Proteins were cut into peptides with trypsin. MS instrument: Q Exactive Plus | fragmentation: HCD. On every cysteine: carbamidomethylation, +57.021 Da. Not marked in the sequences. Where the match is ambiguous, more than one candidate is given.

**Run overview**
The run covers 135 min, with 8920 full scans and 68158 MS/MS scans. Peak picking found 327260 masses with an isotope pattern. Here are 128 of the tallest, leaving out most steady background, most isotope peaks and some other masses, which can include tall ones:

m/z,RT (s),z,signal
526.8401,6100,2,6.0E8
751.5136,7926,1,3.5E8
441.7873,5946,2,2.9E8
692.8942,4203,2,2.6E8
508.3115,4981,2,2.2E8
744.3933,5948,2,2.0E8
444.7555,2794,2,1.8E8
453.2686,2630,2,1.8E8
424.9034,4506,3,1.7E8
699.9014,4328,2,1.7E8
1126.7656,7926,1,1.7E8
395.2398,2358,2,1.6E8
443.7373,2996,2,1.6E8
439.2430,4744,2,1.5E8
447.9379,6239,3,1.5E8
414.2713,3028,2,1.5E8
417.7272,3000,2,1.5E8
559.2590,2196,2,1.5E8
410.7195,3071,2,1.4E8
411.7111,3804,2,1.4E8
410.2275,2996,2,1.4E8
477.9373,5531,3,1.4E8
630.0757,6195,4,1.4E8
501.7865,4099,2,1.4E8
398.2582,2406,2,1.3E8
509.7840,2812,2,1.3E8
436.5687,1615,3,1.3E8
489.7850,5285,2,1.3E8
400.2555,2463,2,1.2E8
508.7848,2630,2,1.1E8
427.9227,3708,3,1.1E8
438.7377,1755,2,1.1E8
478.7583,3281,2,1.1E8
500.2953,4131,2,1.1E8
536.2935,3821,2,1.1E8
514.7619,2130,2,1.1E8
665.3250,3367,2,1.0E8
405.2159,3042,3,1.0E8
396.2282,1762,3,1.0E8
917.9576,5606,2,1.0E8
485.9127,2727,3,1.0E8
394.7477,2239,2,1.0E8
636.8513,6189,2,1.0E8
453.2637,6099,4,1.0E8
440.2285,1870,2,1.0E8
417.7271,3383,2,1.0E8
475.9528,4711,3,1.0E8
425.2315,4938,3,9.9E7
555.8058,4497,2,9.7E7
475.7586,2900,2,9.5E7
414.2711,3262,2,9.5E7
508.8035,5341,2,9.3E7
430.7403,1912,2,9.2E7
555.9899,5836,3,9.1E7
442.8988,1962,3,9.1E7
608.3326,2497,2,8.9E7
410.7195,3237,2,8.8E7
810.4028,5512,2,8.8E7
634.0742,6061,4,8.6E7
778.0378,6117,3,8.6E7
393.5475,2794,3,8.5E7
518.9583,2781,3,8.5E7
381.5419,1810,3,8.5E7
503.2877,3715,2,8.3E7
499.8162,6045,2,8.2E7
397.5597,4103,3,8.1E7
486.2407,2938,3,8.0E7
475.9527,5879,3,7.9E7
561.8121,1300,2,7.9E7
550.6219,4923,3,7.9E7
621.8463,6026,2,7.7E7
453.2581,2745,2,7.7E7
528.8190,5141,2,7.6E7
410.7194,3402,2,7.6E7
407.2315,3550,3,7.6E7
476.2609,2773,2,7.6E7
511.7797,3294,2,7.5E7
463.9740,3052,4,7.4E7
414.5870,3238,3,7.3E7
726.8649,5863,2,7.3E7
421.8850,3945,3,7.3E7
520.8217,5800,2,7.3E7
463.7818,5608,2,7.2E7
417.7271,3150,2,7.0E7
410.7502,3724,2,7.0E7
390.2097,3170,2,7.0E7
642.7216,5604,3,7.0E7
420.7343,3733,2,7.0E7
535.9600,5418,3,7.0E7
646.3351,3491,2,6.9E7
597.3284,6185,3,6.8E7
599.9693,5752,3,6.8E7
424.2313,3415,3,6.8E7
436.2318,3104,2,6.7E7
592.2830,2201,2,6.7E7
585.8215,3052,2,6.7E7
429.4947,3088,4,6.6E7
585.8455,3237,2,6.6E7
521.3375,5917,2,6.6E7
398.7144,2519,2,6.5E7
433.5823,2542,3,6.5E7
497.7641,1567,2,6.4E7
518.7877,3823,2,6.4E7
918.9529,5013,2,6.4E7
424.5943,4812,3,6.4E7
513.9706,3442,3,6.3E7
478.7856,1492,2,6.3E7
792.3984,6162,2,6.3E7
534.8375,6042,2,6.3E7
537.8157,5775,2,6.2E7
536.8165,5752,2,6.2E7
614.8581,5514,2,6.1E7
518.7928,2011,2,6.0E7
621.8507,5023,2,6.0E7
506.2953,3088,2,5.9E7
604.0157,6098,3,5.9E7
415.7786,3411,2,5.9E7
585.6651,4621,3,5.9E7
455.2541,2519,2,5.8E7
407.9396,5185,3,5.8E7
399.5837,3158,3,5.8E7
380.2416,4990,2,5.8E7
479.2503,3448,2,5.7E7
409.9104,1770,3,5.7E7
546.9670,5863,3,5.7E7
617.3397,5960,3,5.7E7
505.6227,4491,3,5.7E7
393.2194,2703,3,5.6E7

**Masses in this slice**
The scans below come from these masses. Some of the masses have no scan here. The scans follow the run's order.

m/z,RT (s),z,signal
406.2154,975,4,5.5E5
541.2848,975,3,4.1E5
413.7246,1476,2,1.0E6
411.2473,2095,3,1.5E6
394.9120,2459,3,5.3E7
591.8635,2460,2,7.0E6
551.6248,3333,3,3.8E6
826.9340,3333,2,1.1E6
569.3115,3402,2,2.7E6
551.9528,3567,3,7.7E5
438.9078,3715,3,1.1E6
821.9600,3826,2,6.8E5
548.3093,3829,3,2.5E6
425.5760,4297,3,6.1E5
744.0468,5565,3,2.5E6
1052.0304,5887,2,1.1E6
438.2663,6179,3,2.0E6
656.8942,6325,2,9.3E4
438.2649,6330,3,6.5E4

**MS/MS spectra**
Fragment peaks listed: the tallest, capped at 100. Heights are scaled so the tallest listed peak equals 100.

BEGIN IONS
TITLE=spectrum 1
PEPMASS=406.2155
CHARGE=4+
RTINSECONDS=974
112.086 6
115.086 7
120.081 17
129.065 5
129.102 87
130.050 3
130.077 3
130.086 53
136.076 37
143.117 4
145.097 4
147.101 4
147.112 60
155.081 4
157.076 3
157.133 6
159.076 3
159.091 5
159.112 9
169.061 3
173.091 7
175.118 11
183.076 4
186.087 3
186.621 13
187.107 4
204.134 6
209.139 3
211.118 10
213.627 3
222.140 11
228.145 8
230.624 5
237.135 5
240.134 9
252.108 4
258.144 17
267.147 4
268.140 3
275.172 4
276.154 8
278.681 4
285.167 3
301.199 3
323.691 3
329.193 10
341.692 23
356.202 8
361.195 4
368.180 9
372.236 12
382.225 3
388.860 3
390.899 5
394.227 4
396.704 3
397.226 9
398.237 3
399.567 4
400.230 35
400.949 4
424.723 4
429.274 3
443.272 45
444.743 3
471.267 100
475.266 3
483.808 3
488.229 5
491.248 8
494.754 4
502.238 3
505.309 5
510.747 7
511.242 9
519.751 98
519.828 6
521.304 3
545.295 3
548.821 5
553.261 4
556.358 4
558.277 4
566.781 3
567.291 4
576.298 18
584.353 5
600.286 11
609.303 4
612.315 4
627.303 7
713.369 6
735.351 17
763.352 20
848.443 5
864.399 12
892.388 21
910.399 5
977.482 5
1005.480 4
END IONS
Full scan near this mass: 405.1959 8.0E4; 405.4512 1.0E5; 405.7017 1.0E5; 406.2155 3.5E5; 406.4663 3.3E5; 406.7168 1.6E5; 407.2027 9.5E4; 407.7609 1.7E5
Labelled peaks:
m/z 112.086: imm. R-NH3
m/z 129.102: y1-H2O
m/z 130.086: y1-NH3
m/z 136.076: imm. Y
m/z 145.097: int TA-CO
m/z 147.112: y1
m/z 155.081: int TA-H2O
m/z 173.091: int TA
m/z 186.087: int GQ
m/z 211.118: b2-NH3
m/z 228.145: b2
m/z 258.144: y2-H2O
m/z 276.154: y2
m/z 285.167: int QR
m/z 301.199: a3
m/z 329.193: b3
m/z 372.236: a4
m/z 400.230: b4
m/z 443.272: a5
m/z 471.267: b5
m/z 510.747: y10-H2O++
m/z 511.242: y10-NH3++
m/z 519.751: y10++
m/z 553.261: y5
m/z 556.358: a6
m/z 567.291: y11-H2O++
m/z 576.298: y11++
m/z 584.353: b6
What it could be:
1. ARTAALGQRGSGGYEK (confident)

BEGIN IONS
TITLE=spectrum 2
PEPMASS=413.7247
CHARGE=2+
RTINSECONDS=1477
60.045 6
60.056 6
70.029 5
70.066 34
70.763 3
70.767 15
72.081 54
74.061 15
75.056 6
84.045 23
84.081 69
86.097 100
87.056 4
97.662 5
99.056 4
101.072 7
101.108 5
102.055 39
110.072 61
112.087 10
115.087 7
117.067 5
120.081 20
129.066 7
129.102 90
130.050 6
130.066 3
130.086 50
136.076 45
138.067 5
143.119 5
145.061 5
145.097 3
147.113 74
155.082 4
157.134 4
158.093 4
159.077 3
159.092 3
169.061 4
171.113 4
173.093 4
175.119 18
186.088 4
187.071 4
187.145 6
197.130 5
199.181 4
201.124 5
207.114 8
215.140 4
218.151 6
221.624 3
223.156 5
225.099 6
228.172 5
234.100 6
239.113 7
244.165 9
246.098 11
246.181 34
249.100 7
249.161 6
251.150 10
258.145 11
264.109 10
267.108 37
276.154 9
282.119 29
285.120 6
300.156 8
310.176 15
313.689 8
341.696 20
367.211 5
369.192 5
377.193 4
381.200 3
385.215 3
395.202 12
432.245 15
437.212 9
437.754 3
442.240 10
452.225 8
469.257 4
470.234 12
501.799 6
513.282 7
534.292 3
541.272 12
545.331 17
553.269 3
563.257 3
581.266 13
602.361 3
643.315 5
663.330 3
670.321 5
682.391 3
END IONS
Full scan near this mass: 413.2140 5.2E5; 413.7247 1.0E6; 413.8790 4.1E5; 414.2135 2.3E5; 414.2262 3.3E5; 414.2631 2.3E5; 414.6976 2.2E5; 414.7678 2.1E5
Labelled peaks:
m/z 60.045: imm. S
m/z 72.081: imm. V
m/z 84.045: imm. E-H2O
m/z 84.081: imm. K-NH3
m/z 86.097: imm. L/I
m/z 101.108: imm. K
m/z 102.055: imm. E
m/z 110.072: imm. H
m/z 117.067: a2
m/z 129.102: y1-H2O
m/z 130.086: y1-NH3
m/z 145.061: b2
m/z 147.113: y1
m/z 228.172: y2-H2O
m/z 246.181: y2
m/z 264.109: b3-H2O
m/z 282.119: b3
m/z 300.156: int LGE
m/z 341.696: y6++
m/z 367.211: a4
m/z 377.193: b4-H2O
m/z 385.215: y7++
m/z 395.202: b4
m/z 432.245: y4
m/z 437.212: int HLGE
m/z 452.225: b5
m/z 545.331: y5
m/z 553.269: a6
m/z 563.257: b6-H2O
m/z 581.266: b6
m/z 682.391: y6
What it could be:
1. GSHLGEVK (confident)

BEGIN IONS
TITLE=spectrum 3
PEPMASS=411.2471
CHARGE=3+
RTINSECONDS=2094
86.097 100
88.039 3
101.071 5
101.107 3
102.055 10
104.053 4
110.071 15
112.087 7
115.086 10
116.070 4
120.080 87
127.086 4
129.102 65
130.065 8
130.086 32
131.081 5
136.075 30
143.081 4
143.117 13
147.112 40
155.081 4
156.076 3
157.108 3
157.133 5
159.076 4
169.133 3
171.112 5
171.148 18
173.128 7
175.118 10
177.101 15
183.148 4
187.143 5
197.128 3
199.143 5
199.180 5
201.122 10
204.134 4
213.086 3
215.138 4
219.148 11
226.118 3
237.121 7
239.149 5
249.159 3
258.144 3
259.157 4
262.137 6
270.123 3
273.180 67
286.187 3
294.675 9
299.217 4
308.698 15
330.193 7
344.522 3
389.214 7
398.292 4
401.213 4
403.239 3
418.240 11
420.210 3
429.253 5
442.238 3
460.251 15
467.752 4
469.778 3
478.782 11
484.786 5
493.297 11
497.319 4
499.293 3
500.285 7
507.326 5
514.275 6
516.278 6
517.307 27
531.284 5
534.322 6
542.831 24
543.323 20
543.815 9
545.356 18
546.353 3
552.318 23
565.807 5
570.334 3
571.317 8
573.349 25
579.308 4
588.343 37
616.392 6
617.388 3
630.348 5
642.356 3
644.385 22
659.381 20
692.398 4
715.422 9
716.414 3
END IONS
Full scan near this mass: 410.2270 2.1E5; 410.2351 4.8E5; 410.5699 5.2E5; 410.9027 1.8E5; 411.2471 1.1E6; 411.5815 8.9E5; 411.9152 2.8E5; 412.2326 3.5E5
Labelled peaks:
m/z 86.097: imm. L/I
m/z 88.039: imm. D
m/z 101.107: imm. K
m/z 112.087: imm. R-NH3
m/z 115.086: int AA-CO
m/z 120.080: imm. F
m/z 129.102: y1-H2O
m/z 130.086: y1-NH3
m/z 143.081: int AA
m/z 143.117: int GL-CO
m/z 147.112: y1
m/z 171.112: int GL
m/z 219.148: a2
m/z 259.157: y4++
m/z 262.137: y2
m/z 294.675: y5++
m/z 330.193: y6++
m/z 401.213: y3-NH3
m/z 403.239: b3
m/z 418.240: y3
m/z 442.238: int AVRD
m/z 484.786: y9-NH3++
m/z 493.297: y9++
m/z 499.293: y4-H2O
m/z 500.285: y4-NH3
m/z 517.307: y4
m/z 534.322: y10-NH3++
m/z 542.831: y10++
m/z 545.356: a5
m/z 570.334: y5-H2O
m/z 571.317: y5-NH3
m/z 573.349: b5
m/z 588.343: y5
m/z 616.392: a6
m/z 642.356: y6-NH3
m/z 644.385: b6
m/z 659.381: y6
m/z 715.422: b7
What it could be:
1. FVRGLAAVRDK (confident)

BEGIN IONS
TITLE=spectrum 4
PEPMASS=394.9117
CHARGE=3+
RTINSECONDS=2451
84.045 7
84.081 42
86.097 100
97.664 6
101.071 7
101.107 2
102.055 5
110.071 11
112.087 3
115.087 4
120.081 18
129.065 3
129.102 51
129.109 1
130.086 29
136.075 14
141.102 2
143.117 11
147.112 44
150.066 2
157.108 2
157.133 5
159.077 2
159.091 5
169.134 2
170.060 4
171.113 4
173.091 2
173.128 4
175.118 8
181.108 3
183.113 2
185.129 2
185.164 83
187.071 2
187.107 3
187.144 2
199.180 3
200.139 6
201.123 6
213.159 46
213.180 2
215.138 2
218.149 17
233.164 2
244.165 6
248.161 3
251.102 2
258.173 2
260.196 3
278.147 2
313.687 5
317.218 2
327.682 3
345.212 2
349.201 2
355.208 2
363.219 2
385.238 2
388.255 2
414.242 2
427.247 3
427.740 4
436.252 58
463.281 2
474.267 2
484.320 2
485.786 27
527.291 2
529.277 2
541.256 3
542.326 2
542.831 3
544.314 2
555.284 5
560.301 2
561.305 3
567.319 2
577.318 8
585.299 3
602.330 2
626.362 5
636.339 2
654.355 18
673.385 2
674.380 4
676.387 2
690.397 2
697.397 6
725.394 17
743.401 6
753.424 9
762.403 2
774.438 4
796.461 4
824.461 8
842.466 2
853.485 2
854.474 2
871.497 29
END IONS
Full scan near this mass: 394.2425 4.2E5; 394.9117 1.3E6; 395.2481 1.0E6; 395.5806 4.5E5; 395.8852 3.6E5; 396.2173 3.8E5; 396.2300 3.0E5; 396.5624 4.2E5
Labelled peaks:
m/z 84.045: imm. E-H2O
m/z 84.081: imm. K-NH3
m/z 86.097: imm. L/I
m/z 101.107: imm. K
m/z 102.055: imm. E
m/z 112.087: imm. R-NH3
m/z 129.102: y1-H2O
m/z 130.086: y1-NH3
m/z 143.117: int AV-CO
m/z 147.112: y1
m/z 171.113: int AV
m/z 185.164: a2
m/z 200.139: y2-H2O
m/z 201.123: y2-NH3
m/z 213.159: b2
m/z 218.149: y2
m/z 317.218: y3
m/z 355.208: int PTR
m/z 388.255: y4
m/z 427.247: y8-H2O++
m/z 427.740: y8-NH3++
m/z 436.252: y8++
m/z 485.786: y9++
m/z 542.326: y10++
m/z 542.831: y10++ 13C
m/z 555.284: int PTREA
m/z 654.355: int PTREAV
m/z 774.438: y7
m/z 853.485: y8-H2O
m/z 854.474: y8-NH3
m/z 871.497: y8
What it could be:
1. VLVPTREAVAK (confident)

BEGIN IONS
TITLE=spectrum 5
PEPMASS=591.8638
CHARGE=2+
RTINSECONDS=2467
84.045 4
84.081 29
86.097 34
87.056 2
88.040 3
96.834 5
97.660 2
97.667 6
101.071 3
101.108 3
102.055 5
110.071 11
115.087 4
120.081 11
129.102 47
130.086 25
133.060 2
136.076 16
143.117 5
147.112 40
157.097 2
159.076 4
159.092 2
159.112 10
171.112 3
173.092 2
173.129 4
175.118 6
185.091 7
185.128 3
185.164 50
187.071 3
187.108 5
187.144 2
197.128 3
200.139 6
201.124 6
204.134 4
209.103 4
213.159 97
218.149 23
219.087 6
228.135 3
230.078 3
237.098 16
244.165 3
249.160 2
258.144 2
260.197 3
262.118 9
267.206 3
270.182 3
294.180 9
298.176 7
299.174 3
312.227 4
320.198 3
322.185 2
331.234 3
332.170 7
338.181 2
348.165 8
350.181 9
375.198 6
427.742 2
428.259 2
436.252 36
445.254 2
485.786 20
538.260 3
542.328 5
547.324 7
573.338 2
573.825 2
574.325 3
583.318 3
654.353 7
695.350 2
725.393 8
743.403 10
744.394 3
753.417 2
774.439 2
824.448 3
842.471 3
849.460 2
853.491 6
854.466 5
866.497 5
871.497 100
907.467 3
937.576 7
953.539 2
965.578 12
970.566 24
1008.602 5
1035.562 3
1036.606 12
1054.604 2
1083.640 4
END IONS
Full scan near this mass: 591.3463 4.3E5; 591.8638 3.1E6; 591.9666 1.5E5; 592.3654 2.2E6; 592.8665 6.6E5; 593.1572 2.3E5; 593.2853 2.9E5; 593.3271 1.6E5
Same neutral mass as scan 4, in a different charge state and at about the same time. Recurring here: that scan's b2, y1, y2, y7, y8, y8++, y9++ and y10++.
Labelled peaks:
m/z 84.045: imm. E-H2O
m/z 84.081: imm. K-NH3
m/z 86.097: imm. L/I
m/z 101.108: imm. K
m/z 102.055: imm. E
m/z 129.102: y1-H2O
m/z 130.086: y1-NH3
m/z 143.117: int AV-CO
m/z 147.112: y1
m/z 171.112: int AV
m/z 185.164: a2
m/z 197.128: int VP
m/z 200.139: y2-H2O
m/z 201.124: y2-NH3
m/z 213.159: b2
m/z 218.149: y2
m/z 298.176: int VPT
m/z 312.227: b3
m/z 427.742: y8-NH3++
m/z 436.252: y8++
m/z 485.786: y9++
m/z 542.328: y10++
m/z 654.353: int PTREAV
m/z 774.439: y7
m/z 853.491: y8-H2O
m/z 854.466: y8-NH3
m/z 871.497: y8
m/z 937.576: a9
m/z 953.539: y9-NH3
m/z 965.578: b9
m/z 970.566: y9
m/z 1036.606: b10
m/z 1083.640: y10
What it could be:
1. VLVPTREAVAK (confident)

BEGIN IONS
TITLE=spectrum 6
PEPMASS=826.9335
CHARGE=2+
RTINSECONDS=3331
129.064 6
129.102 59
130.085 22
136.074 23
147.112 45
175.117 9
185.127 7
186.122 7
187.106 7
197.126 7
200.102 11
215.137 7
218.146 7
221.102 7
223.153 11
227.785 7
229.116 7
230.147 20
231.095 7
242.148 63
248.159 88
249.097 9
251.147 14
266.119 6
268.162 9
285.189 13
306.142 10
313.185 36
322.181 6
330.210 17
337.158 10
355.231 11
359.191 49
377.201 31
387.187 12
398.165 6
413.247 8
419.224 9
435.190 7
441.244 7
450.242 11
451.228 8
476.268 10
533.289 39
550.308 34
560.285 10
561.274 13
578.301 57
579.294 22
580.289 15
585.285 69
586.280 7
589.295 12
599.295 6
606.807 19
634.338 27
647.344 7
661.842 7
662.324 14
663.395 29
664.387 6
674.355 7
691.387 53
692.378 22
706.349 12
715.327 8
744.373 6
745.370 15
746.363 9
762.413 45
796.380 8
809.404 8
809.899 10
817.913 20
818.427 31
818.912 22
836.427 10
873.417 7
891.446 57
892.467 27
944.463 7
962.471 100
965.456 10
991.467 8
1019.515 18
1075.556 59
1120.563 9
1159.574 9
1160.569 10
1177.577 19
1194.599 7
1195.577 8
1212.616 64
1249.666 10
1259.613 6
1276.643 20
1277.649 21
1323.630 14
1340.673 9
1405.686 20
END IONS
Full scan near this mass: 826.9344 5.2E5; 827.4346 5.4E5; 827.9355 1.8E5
Labelled peaks:
m/z 129.064: b2
m/z 129.102: y1-H2O
m/z 130.085: y1-NH3
m/z 147.112: y1
m/z 185.127: int LA
m/z 200.102: int AQ
m/z 223.153: int HL-CO
m/z 229.116: int VE
m/z 230.147: y2-H2O
m/z 231.095: int ET
m/z 242.148: b3
m/z 248.159: y2
m/z 251.147: int HL
m/z 285.189: a4
m/z 313.185: b4
m/z 337.158: int AQH
m/z 359.191: y3-H2O
m/z 377.201: y3
m/z 387.187: int TGVE
m/z 413.247: a5
m/z 441.244: b5
m/z 450.242: int LAQH
m/z 451.228: int HLAE
m/z 476.268: y4
m/z 533.289: y5
m/z 550.308: a6
m/z 560.285: b6-H2O
m/z 561.274: b6-NH3
m/z 578.301: b6
m/z 580.289: b12-H2O++
m/z 589.295: b12++
m/z 606.807: y11++
m/z 634.338: y6
m/z 661.842: y12-H2O++
m/z 662.324: y12-NH3++
m/z 674.355: b7-NH3
m/z 691.387: b7
m/z 706.349: y13++
m/z 744.373: y7-H2O
m/z 745.370: y7-NH3
m/z 762.413: b8
m/z 817.913: prec-H2O++
m/z 818.427: prec-NH3++
m/z 873.417: y8-H2O
m/z 891.446: y8
m/z 944.463: y9-H2O
m/z 962.471: y9
m/z 1019.515: b10
m/z 1075.556: y10
m/z 1120.563: b11
m/z 1159.574: b12-H2O
m/z 1160.569: b12-NH3
m/z 1177.577: b12
m/z 1194.599: y11-H2O
m/z 1195.577: y11-NH3
m/z 1212.616: y11
m/z 1259.613: b13-NH3
m/z 1276.643: b13
m/z 1277.649: b13 13C
m/z 1323.630: y12-NH3
m/z 1340.673: y12
m/z 1405.686: b14
What it could be:
1. AGLAQHLAEQTGVETK (confident)

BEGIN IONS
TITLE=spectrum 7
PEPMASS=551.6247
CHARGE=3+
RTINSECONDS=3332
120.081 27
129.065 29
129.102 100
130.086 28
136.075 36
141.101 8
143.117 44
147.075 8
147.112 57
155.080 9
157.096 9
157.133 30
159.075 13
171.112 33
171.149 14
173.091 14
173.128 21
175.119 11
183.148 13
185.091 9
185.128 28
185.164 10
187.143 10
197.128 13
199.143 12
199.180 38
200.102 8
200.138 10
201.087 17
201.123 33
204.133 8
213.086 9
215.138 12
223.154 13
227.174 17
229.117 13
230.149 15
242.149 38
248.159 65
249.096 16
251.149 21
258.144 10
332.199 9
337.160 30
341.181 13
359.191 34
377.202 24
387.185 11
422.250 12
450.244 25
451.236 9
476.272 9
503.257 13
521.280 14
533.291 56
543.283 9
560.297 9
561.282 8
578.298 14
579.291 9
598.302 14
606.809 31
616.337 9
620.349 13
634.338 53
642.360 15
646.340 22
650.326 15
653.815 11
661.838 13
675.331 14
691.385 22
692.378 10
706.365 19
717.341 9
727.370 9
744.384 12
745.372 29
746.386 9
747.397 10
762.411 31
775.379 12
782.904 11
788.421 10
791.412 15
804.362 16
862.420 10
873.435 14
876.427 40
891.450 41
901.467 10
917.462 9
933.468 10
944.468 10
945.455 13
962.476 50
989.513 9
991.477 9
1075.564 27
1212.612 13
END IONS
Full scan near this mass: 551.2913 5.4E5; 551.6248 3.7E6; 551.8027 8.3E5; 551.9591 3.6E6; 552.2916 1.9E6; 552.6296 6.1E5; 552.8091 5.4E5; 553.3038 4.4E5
The same neutral mass as scan 6, at another charge and at about the same time. Recurring here: that scan's y4, y5, y6, y9, y10, y11, y11++ and y13++.
Labelled peaks:
m/z 129.065: b2
m/z 129.102: y1-H2O
m/z 130.086: y1-NH3
m/z 143.117: int GL-CO
m/z 147.112: y1
m/z 157.096: int GV
m/z 157.133: int LA-CO
m/z 159.075: int TG
m/z 171.112: int GL
m/z 173.091: int AE-CO
m/z 185.128: int LA
m/z 200.102: int AQ
m/z 201.087: int AE
m/z 201.123: int VE-CO
m/z 223.154: int HL-CO
m/z 229.117: int VE
m/z 230.149: y2-H2O
m/z 242.149: b3
m/z 248.159: y2
m/z 251.149: int HL
m/z 258.144: y5-H2O++
m/z 337.160: int AQH
m/z 359.191: y3-H2O
m/z 377.202: y3
m/z 387.185: int TGVE
m/z 450.244: int LAQH
m/z 476.272: y4
m/z 533.291: y5
m/z 560.297: b6-H2O
m/z 578.298: b6
m/z 598.302: y11-NH3++
m/z 606.809: y11++
m/z 634.338: y6
m/z 661.838: y12-H2O++
m/z 691.385: b7
m/z 706.365: y13++
m/z 744.384: y7-H2O
m/z 745.372: y7-NH3
m/z 782.904: y15-NH3++
m/z 791.412: y15++
m/z 873.435: y8-H2O
m/z 944.468: y9-H2O
m/z 945.455: y9-NH3
m/z 962.476: y9
m/z 1075.564: y10
m/z 1212.612: y11
What it could be:
1. AGLAQHLAEQTGVETK (confident)

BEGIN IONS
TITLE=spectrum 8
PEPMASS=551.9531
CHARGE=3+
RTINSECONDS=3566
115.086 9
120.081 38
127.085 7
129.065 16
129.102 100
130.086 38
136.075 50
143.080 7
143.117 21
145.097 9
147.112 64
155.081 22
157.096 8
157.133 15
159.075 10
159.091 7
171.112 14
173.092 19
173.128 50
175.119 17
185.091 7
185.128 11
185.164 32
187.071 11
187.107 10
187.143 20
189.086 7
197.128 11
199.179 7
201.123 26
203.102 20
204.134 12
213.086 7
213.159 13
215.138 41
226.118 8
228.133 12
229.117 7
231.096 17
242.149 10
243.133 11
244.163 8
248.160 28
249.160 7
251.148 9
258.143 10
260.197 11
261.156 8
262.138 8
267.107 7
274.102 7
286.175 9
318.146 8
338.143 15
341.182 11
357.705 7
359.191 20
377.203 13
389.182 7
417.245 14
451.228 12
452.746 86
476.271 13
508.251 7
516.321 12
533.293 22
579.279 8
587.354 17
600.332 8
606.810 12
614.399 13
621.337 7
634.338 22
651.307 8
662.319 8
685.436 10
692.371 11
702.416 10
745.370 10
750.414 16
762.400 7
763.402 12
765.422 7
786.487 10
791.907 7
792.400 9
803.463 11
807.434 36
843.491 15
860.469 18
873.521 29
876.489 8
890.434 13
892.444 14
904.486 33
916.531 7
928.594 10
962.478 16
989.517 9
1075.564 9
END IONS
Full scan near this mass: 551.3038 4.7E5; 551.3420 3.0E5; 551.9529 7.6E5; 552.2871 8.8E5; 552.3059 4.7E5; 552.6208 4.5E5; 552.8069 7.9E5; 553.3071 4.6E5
Relative to scan 6, the neutral mass is about 0.99 Da heavier. Recurring here: scan 6's y2, y3, y4, y5, y6, y9, y10 and y11++. Moved by the same mass: scan 6's b7 to 692.371, b8 to 763.402.
Labelled peaks:
m/z 129.065: b2
m/z 129.102: y1-H2O
m/z 130.086: y1-NH3
m/z 147.112: y1
m/z 242.149: b3
m/z 248.160: y2
m/z 258.143: y5-H2O++
m/z 338.143: int AQ[Deamidated]H
m/z 359.191: y3-H2O
m/z 377.203: y3
m/z 451.228: int LAQ[Deamidated]H
m/z 476.271: y4
m/z 533.293: y5
m/z 606.810: y11++
m/z 634.338: y6
m/z 692.371: b7
m/z 745.370: y7-NH3
m/z 762.400: y7
m/z 763.402: b8
m/z 791.907: y15++
m/z 892.444: b9
m/z 962.478: y9
m/z 1075.564: y10
What it could be:
1. AGLAQ[Deamidated]HLAEQTGVETK (fairly confident)

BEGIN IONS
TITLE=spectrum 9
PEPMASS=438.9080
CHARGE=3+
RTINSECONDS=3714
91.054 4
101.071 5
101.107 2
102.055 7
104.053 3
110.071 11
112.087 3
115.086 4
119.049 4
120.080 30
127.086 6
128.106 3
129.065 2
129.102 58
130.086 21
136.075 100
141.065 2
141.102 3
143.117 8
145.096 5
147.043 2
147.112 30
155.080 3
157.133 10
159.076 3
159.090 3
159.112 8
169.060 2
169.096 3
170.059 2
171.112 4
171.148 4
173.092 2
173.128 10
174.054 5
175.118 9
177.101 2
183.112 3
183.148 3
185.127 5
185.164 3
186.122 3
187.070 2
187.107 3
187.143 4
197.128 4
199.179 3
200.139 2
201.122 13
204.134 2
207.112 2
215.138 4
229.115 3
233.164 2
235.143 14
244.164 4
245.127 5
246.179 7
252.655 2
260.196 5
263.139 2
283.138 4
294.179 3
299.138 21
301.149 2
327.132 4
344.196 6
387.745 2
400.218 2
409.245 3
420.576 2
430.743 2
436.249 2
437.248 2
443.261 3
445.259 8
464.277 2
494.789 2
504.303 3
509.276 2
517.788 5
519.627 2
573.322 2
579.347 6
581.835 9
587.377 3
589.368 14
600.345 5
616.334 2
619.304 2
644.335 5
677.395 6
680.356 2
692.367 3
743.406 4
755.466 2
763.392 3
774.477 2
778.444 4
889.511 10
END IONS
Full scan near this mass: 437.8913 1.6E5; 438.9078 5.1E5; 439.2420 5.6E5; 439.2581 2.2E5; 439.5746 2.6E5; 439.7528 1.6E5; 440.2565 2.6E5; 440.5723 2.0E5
Labelled peaks:
m/z 101.107: imm. K
m/z 120.080: imm. F
m/z 129.102: y1-H2O
m/z 130.086: y1-NH3
m/z 136.075: imm. Y
m/z 147.112: y1
m/z 173.128: y3++
m/z 186.122: int GK
m/z 235.143: int YV-CO
m/z 245.127: int PF
m/z 246.179: y2
m/z 263.139: int YV
m/z 299.138: a2
m/z 301.149: int DGK
m/z 327.132: b2
m/z 344.196: int PFV
m/z 387.745: y7++
m/z 400.218: int VDGK
m/z 436.249: y8-H2O++
m/z 443.261: int PFVV
m/z 445.259: y8++
m/z 494.789: y9++
m/z 589.368: y5
m/z 774.477: y7
m/z 889.511: y8
What it could be:
1. YYVDGKPFVVK (confident)

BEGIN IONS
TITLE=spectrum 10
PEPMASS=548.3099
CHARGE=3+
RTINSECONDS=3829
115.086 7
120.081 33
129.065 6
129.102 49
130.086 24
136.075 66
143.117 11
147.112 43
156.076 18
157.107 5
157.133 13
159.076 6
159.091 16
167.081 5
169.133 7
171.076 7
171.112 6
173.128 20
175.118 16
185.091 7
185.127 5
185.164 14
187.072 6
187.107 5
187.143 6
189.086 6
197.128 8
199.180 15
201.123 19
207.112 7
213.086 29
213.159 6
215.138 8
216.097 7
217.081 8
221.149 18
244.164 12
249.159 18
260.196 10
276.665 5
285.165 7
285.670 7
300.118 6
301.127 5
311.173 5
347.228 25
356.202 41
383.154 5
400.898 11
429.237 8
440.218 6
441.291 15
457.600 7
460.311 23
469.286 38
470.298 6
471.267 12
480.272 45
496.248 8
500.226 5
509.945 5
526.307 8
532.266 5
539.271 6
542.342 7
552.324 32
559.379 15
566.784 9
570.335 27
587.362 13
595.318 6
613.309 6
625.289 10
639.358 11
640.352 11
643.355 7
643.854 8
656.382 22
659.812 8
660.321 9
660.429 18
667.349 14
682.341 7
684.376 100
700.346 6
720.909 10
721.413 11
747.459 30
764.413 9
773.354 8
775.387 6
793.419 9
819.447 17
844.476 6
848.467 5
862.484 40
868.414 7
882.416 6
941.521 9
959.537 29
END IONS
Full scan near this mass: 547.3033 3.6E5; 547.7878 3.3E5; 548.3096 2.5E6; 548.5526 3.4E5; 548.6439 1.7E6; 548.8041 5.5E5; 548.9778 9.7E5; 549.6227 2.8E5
Labelled peaks:
m/z 129.102: y1-H2O
m/z 130.086: y1-NH3
m/z 147.112: y1
m/z 157.133: int AI-CO
m/z 171.076: int ST-H2O
m/z 173.128: int TV-CO
m/z 185.091: int PD-CO
m/z 185.127: int AI
m/z 185.164: int VI-CO
m/z 187.143: int IT-CO
m/z 189.086: int ST
m/z 197.128: int IT-H2O
m/z 201.123: int TV
m/z 213.086: int PD
m/z 213.159: int VI
m/z 215.138: int IT
m/z 216.097: int TN
m/z 260.196: y2
m/z 276.665: b5-H2O++
m/z 285.165: b2
m/z 285.670: b5++
m/z 300.118: int PDS
m/z 347.228: y3
m/z 356.202: b3
m/z 440.218: b8-NH3++
m/z 441.291: a4
m/z 460.311: y4
m/z 469.286: b4
m/z 471.267: y9-H2O++
m/z 480.272: y9++
m/z 542.342: a5
m/z 552.324: b5-H2O
m/z 559.379: y5
m/z 570.335: b5
m/z 656.382: a6
m/z 660.429: y6
m/z 667.349: b6-NH3
m/z 684.376: b6
m/z 747.459: y7
m/z 844.476: y8-H2O
m/z 862.484: y8
m/z 941.521: y9-H2O
m/z 959.537: y9
What it could be:
1. RQAITNPDSTVISIK (confident)

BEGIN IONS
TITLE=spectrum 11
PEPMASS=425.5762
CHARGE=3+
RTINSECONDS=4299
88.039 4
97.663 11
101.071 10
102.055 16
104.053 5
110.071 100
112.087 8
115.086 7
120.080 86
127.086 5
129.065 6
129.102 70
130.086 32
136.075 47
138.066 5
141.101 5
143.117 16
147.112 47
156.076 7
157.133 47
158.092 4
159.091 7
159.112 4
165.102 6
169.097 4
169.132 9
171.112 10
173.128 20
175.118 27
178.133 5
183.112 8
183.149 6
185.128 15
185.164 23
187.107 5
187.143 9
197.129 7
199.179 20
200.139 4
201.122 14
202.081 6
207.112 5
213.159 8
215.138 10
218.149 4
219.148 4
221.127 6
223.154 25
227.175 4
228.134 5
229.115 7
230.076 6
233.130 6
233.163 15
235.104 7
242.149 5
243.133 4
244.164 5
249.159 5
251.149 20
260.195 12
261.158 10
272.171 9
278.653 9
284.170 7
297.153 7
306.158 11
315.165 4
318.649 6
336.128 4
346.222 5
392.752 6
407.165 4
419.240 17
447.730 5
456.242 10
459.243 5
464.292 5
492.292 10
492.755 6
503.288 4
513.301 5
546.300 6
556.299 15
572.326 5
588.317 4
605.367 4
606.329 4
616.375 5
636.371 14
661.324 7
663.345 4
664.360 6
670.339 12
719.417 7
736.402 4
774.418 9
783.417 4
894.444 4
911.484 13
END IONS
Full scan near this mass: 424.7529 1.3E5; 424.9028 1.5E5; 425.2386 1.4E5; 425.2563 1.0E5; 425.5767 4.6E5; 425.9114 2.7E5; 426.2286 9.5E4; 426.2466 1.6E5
Labelled peaks:
m/z 104.053: imm. M
m/z 110.071: imm. H
m/z 112.087: imm. R-NH3
m/z 158.092: y1-NH3
m/z 175.118: y1
m/z 223.154: a2
m/z 242.149: int IGA
m/z 251.149: b2
m/z 278.653: y4++
m/z 306.158: y2
m/z 346.222: b3-H2O
m/z 419.240: y3
m/z 447.730: y8-NH3++
m/z 456.242: y8++
m/z 464.292: a5
m/z 492.292: b5
m/z 556.299: y4
m/z 605.367: b6
m/z 670.339: y5
m/z 719.417: b7
m/z 783.417: y6
m/z 894.444: y8-NH3
m/z 911.484: y8
What it could be:
1. HLIGALNHLMR (confident)

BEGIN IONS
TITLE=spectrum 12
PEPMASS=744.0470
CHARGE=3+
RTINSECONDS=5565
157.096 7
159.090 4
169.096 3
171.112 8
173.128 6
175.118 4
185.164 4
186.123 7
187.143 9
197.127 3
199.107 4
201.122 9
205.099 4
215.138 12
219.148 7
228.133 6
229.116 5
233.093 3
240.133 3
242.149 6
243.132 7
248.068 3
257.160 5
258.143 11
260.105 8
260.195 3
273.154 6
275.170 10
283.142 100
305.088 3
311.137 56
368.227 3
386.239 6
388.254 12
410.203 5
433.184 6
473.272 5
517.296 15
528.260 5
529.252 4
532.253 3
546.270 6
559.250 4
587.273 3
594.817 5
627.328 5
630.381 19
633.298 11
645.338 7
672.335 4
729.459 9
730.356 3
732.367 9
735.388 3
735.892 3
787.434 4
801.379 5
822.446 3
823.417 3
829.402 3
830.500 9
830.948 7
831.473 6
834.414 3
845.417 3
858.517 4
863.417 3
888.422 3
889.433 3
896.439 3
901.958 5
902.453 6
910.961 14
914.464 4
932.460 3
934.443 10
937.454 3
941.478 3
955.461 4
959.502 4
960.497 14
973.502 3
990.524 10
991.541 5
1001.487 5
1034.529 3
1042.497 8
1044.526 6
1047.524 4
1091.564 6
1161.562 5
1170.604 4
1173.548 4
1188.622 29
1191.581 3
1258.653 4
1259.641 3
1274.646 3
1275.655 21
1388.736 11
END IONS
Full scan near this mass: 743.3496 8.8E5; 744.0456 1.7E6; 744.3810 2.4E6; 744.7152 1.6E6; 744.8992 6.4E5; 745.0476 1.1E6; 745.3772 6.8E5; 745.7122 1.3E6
Labelled peaks:
m/z 171.112: int PT-CO
m/z 173.128: int LS-CO
m/z 186.123: int GK
m/z 199.107: int PT
m/z 201.122: int LS
m/z 215.138: int IE-CO
m/z 242.149: int LQ
m/z 243.132: int IE
m/z 248.068: int CS
m/z 257.160: y2-H2O
m/z 258.143: y2-NH3
m/z 260.105: int VC
m/z 273.154: int SGK
m/z 275.170: y2
m/z 283.142: a2
m/z 305.088: int CSG
m/z 311.137: b2
m/z 386.239: int SGKL
m/z 388.254: y3
m/z 410.203: b3
m/z 433.184: int CSGK
m/z 517.296: y4
m/z 559.250: int PTCTV
m/z 594.817: y10++
m/z 630.381: y5
m/z 672.335: int PTCTVI
m/z 787.434: y14++
m/z 830.500: y7
m/z 830.948: y15++
m/z 901.958: y16-H2O++
m/z 902.453: y16-NH3++
m/z 910.961: y16++
m/z 937.454: b8-H2O
m/z 955.461: b8
m/z 960.497: y17++
m/z 973.502: y8-NH3
m/z 990.524: y8
m/z 1042.497: b9
m/z 1091.564: y9
m/z 1170.604: y10-H2O
m/z 1188.622: y10
m/z 1275.655: y11
m/z 1388.736: y12
What it could be:
1. YFVCSGKLSPTCTVIELQK (confident)

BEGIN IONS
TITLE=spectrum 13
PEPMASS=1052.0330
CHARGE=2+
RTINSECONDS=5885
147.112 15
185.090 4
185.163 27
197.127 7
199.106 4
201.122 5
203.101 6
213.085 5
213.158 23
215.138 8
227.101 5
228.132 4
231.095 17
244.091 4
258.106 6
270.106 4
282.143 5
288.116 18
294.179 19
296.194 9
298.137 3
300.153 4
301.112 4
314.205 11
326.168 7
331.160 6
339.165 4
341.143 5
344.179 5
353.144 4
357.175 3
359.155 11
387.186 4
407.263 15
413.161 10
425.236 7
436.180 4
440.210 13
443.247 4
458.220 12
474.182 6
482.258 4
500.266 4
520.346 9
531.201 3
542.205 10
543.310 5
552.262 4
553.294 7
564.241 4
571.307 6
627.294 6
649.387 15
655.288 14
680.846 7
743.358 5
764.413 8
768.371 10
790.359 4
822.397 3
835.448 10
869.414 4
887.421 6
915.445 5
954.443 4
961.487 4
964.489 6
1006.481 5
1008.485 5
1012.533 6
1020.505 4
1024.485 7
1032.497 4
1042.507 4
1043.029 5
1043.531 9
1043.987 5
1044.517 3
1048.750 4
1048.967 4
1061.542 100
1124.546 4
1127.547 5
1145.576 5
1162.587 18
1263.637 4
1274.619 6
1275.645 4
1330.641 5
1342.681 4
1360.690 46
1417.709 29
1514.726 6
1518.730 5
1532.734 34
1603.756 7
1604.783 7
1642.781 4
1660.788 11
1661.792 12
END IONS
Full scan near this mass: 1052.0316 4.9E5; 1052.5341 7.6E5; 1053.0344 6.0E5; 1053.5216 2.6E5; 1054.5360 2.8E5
Labelled peaks:
m/z 147.112: y1
m/z 185.090: int TT-H2O
m/z 185.163: a2
m/z 197.127: int IT-H2O
m/z 199.106: int PT
m/z 203.101: int TT
m/z 213.085: int TE-H2O
m/z 213.158: b2
m/z 215.138: int IT
m/z 227.101: int PE
m/z 231.095: int TE
m/z 244.091: int GAN[Deamidated]
m/z 258.106: int EGA
m/z 270.106: int N[Deamidated]GP
m/z 282.143: int PTT-H2O
m/z 288.116: int TEG
m/z 294.179: y2
m/z 296.194: b3-H2O
m/z 298.137: int PEA
m/z 300.153: int PTT
m/z 301.112: int GAN[Deamidated]G
m/z 314.205: b3
m/z 326.168: int ITE-H2O
m/z 341.143: int AN[Deamidated]GP
m/z 344.179: int ITE
m/z 357.175: int GPTT
m/z 359.155: int TEGA
m/z 407.263: y3
m/z 413.161: int PEAD
m/z 425.236: b4-H2O
m/z 443.247: b4
m/z 482.258: b5-H2O
m/z 500.266: b5
m/z 520.346: y4
m/z 542.205: int PEADE
m/z 543.310: a6
m/z 553.294: b6-H2O
m/z 571.307: b6
m/z 649.387: y5
m/z 655.288: int PEADEI
m/z 680.846: y12++
m/z 743.358: b8
m/z 764.413: y6
m/z 822.397: b9-H2O
m/z 835.448: y7
m/z 964.489: y8
m/z 1024.485: b11-H2O
m/z 1042.507: b11
m/z 1043.531: y9-H2O
m/z 1044.517: y9-NH3
m/z 1061.542: y9
m/z 1162.587: y10
m/z 1263.637: y11
m/z 1342.681: y12-H2O
m/z 1360.690: y12
m/z 1417.709: y13
m/z 1514.726: y14-H2O
m/z 1532.734: y14
m/z 1603.756: y15
m/z 1642.781: y16-H2O
m/z 1660.788: y16
m/z 1661.792: y16 13C
What it could be:
1. VITEGAN[Deamidated]GPTTPEADEILFK (confident)

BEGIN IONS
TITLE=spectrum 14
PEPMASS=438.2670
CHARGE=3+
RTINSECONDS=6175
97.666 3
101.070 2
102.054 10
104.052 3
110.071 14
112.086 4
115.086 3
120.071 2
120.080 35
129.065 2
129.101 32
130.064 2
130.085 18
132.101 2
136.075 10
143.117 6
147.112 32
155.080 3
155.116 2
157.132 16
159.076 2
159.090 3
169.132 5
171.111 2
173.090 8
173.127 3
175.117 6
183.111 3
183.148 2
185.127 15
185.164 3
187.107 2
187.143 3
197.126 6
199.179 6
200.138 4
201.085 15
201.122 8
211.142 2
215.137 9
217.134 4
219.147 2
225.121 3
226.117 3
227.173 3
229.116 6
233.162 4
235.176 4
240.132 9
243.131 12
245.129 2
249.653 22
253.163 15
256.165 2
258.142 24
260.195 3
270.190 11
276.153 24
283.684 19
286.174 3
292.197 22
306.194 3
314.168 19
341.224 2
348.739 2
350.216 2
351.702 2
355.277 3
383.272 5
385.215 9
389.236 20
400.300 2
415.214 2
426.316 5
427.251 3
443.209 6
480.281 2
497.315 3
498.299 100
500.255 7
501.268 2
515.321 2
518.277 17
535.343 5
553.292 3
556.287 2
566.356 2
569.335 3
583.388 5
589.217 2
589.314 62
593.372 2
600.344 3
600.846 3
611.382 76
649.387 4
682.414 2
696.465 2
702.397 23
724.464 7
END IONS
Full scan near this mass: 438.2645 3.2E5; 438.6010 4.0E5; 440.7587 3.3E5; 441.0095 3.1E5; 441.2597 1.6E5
Labelled peaks:
m/z 102.054: imm. E
m/z 112.086: imm. R-NH3
m/z 129.101: y1-H2O
m/z 130.085: y1-NH3
m/z 147.112: y1
m/z 157.132: int LA-CO
m/z 173.090: int AE-CO
m/z 185.127: int LA
m/z 199.179: int IL-CO
m/z 201.085: int AE
m/z 201.122: int LD-CO
m/z 215.137: int EI-CO
m/z 225.121: int EI-H2O
m/z 227.173: int IL
m/z 229.116: int LD
m/z 243.131: int EI
m/z 249.653: b4++
m/z 253.163: b2-NH3
m/z 258.142: y2-H2O
m/z 270.190: b2
m/z 276.153: y2
m/z 306.194: b5++
m/z 314.168: int LAE
m/z 351.702: y6++
m/z 355.277: a3
m/z 383.272: b3
m/z 385.215: int RLD
m/z 389.236: y3
m/z 427.251: int ILAE
m/z 443.209: int AEIE
m/z 498.299: b4
m/z 518.277: y4
m/z 583.388: a5
m/z 589.314: y5
m/z 593.372: b5-H2O
m/z 600.344: y10++
m/z 600.846: y10++ 13C
m/z 611.382: b5
m/z 696.465: a6
m/z 702.397: y6
m/z 724.464: b6
What it could be:
1. LRLDILAEIEK (confident)

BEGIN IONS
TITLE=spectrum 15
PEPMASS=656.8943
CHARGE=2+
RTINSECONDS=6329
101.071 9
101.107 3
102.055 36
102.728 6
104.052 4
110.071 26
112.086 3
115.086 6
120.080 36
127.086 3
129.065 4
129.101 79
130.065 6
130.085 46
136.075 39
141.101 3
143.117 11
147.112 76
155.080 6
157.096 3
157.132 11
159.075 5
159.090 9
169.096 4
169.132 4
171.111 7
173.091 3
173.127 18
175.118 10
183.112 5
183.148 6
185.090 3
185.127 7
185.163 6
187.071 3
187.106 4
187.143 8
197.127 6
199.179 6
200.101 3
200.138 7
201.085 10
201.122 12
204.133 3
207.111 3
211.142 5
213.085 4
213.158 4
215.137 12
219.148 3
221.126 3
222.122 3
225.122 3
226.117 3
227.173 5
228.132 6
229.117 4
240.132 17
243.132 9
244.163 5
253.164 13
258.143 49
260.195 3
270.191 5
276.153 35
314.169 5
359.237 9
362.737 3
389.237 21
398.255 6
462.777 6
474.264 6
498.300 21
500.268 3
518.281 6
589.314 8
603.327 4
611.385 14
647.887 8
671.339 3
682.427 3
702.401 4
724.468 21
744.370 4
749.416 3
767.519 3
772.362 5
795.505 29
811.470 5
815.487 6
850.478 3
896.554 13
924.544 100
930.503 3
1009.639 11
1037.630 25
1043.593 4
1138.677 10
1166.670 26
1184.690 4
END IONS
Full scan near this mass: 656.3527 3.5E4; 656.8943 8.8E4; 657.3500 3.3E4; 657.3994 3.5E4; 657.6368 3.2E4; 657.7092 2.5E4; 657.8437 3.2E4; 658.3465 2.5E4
The same neutral mass as scan 14, at another charge, but 3 min later. Shared peaks include that scan's b5, b6, y1, y2, y3, y4, y5 and y6.
Labelled peaks:
m/z 101.107: imm. K
m/z 102.055: imm. E
m/z 112.086: imm. R-NH3
m/z 129.101: y1-H2O
m/z 130.085: y1-NH3
m/z 147.112: y1
m/z 157.132: int LA-CO
m/z 173.091: int AE-CO
m/z 185.127: int LA
m/z 199.179: int IL-CO
m/z 201.085: int AE
m/z 201.122: int LD-CO
m/z 215.137: int EI-CO
m/z 225.122: int EI-H2O
m/z 227.173: int IL
m/z 229.117: int LD
m/z 243.132: int EI
m/z 253.164: b2-NH3
m/z 258.143: y2-H2O
m/z 270.191: b2
m/z 276.153: y2
m/z 314.169: int LAE
m/z 362.737: b6++
m/z 389.237: y3
m/z 398.255: b7++
m/z 462.777: b8++
m/z 498.300: b4
m/z 500.268: y4-H2O
m/z 518.281: y4
m/z 589.314: y5
m/z 611.385: b5
m/z 647.887: prec-H2O++
m/z 702.401: y6
m/z 724.468: b6
m/z 795.505: b7
m/z 815.487: y7
m/z 896.554: a8
m/z 924.544: b8
m/z 930.503: y8
m/z 1009.639: a9
m/z 1037.630: b9
m/z 1043.593: y9
m/z 1138.677: a10
m/z 1166.670: b10
What it could be:
1. LRLDILAEIEK (confident)

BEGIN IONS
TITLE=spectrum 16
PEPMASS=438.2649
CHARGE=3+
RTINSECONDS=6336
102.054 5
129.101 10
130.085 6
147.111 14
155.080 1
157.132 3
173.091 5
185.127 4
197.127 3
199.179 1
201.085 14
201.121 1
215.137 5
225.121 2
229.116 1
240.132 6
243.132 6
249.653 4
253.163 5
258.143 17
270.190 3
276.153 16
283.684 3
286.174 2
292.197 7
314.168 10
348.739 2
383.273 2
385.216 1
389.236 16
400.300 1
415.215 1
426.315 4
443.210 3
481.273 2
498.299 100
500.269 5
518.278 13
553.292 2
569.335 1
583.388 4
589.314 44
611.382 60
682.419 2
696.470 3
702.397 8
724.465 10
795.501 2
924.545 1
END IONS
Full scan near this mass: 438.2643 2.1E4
The same neutral mass as scan 15, in a different charge state and at about the same time. Shared peaks include scan 15's b7, b8, y1, y2, y3, y4, y5 and y6.
Labelled peaks:
m/z 102.054: imm. E
m/z 129.101: y1-H2O
m/z 130.085: y1-NH3
m/z 147.111: y1
m/z 157.132: int LA-CO
m/z 173.091: int AE-CO
m/z 185.127: int LA
m/z 201.085: int AE
m/z 201.121: int LD-CO
m/z 215.137: int EI-CO
m/z 225.121: int EI-H2O
m/z 229.116: int LD
m/z 243.132: int EI
m/z 249.653: b4++
m/z 253.163: b2-NH3
m/z 258.143: y2-H2O
m/z 270.190: b2
m/z 276.153: y2
m/z 314.168: int LAE
m/z 383.273: b3
m/z 385.216: int RLD
m/z 389.236: y3
m/z 443.210: int AEIE
m/z 481.273: b4-NH3
m/z 498.299: b4
m/z 500.269: y4-H2O
m/z 518.278: y4
m/z 583.388: a5
m/z 589.314: y5
m/z 611.382: b5
m/z 696.470: a6
m/z 702.397: y6
m/z 724.465: b6
m/z 795.501: b7
m/z 924.545: b8
What it could be:
1. LRLDILAEIEK (confident)

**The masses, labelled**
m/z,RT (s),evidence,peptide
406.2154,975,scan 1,ARTAALGQRGSGGYEK
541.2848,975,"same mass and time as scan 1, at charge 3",ARTAALGQRGSGGYEK
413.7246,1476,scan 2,GSHLGEVK
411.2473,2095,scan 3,FVRGLAAVRDK
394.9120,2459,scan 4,VLVPTREAVAK
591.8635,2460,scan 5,VLVPTREAVAK
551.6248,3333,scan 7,AGLAQHLAEQTGVETK
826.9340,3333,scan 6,AGLAQHLAEQTGVETK
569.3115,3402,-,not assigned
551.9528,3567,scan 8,AGLAQ[Deamidated]HLAEQTGVETK
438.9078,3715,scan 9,YYVDGKPFVVK
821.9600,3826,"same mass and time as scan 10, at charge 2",RQAITNPDSTVISIK
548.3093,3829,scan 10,RQAITNPDSTVISIK
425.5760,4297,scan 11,HLIGALNHLMR
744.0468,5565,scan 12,YFVCSGKLSPTCTVIELQK
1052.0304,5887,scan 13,VITEGAN[Deamidated]GPTTPEADEILFK
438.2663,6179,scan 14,LRLDILAEIEK
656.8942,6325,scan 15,LRLDILAEIEK
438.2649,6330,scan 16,LRLDILAEIEK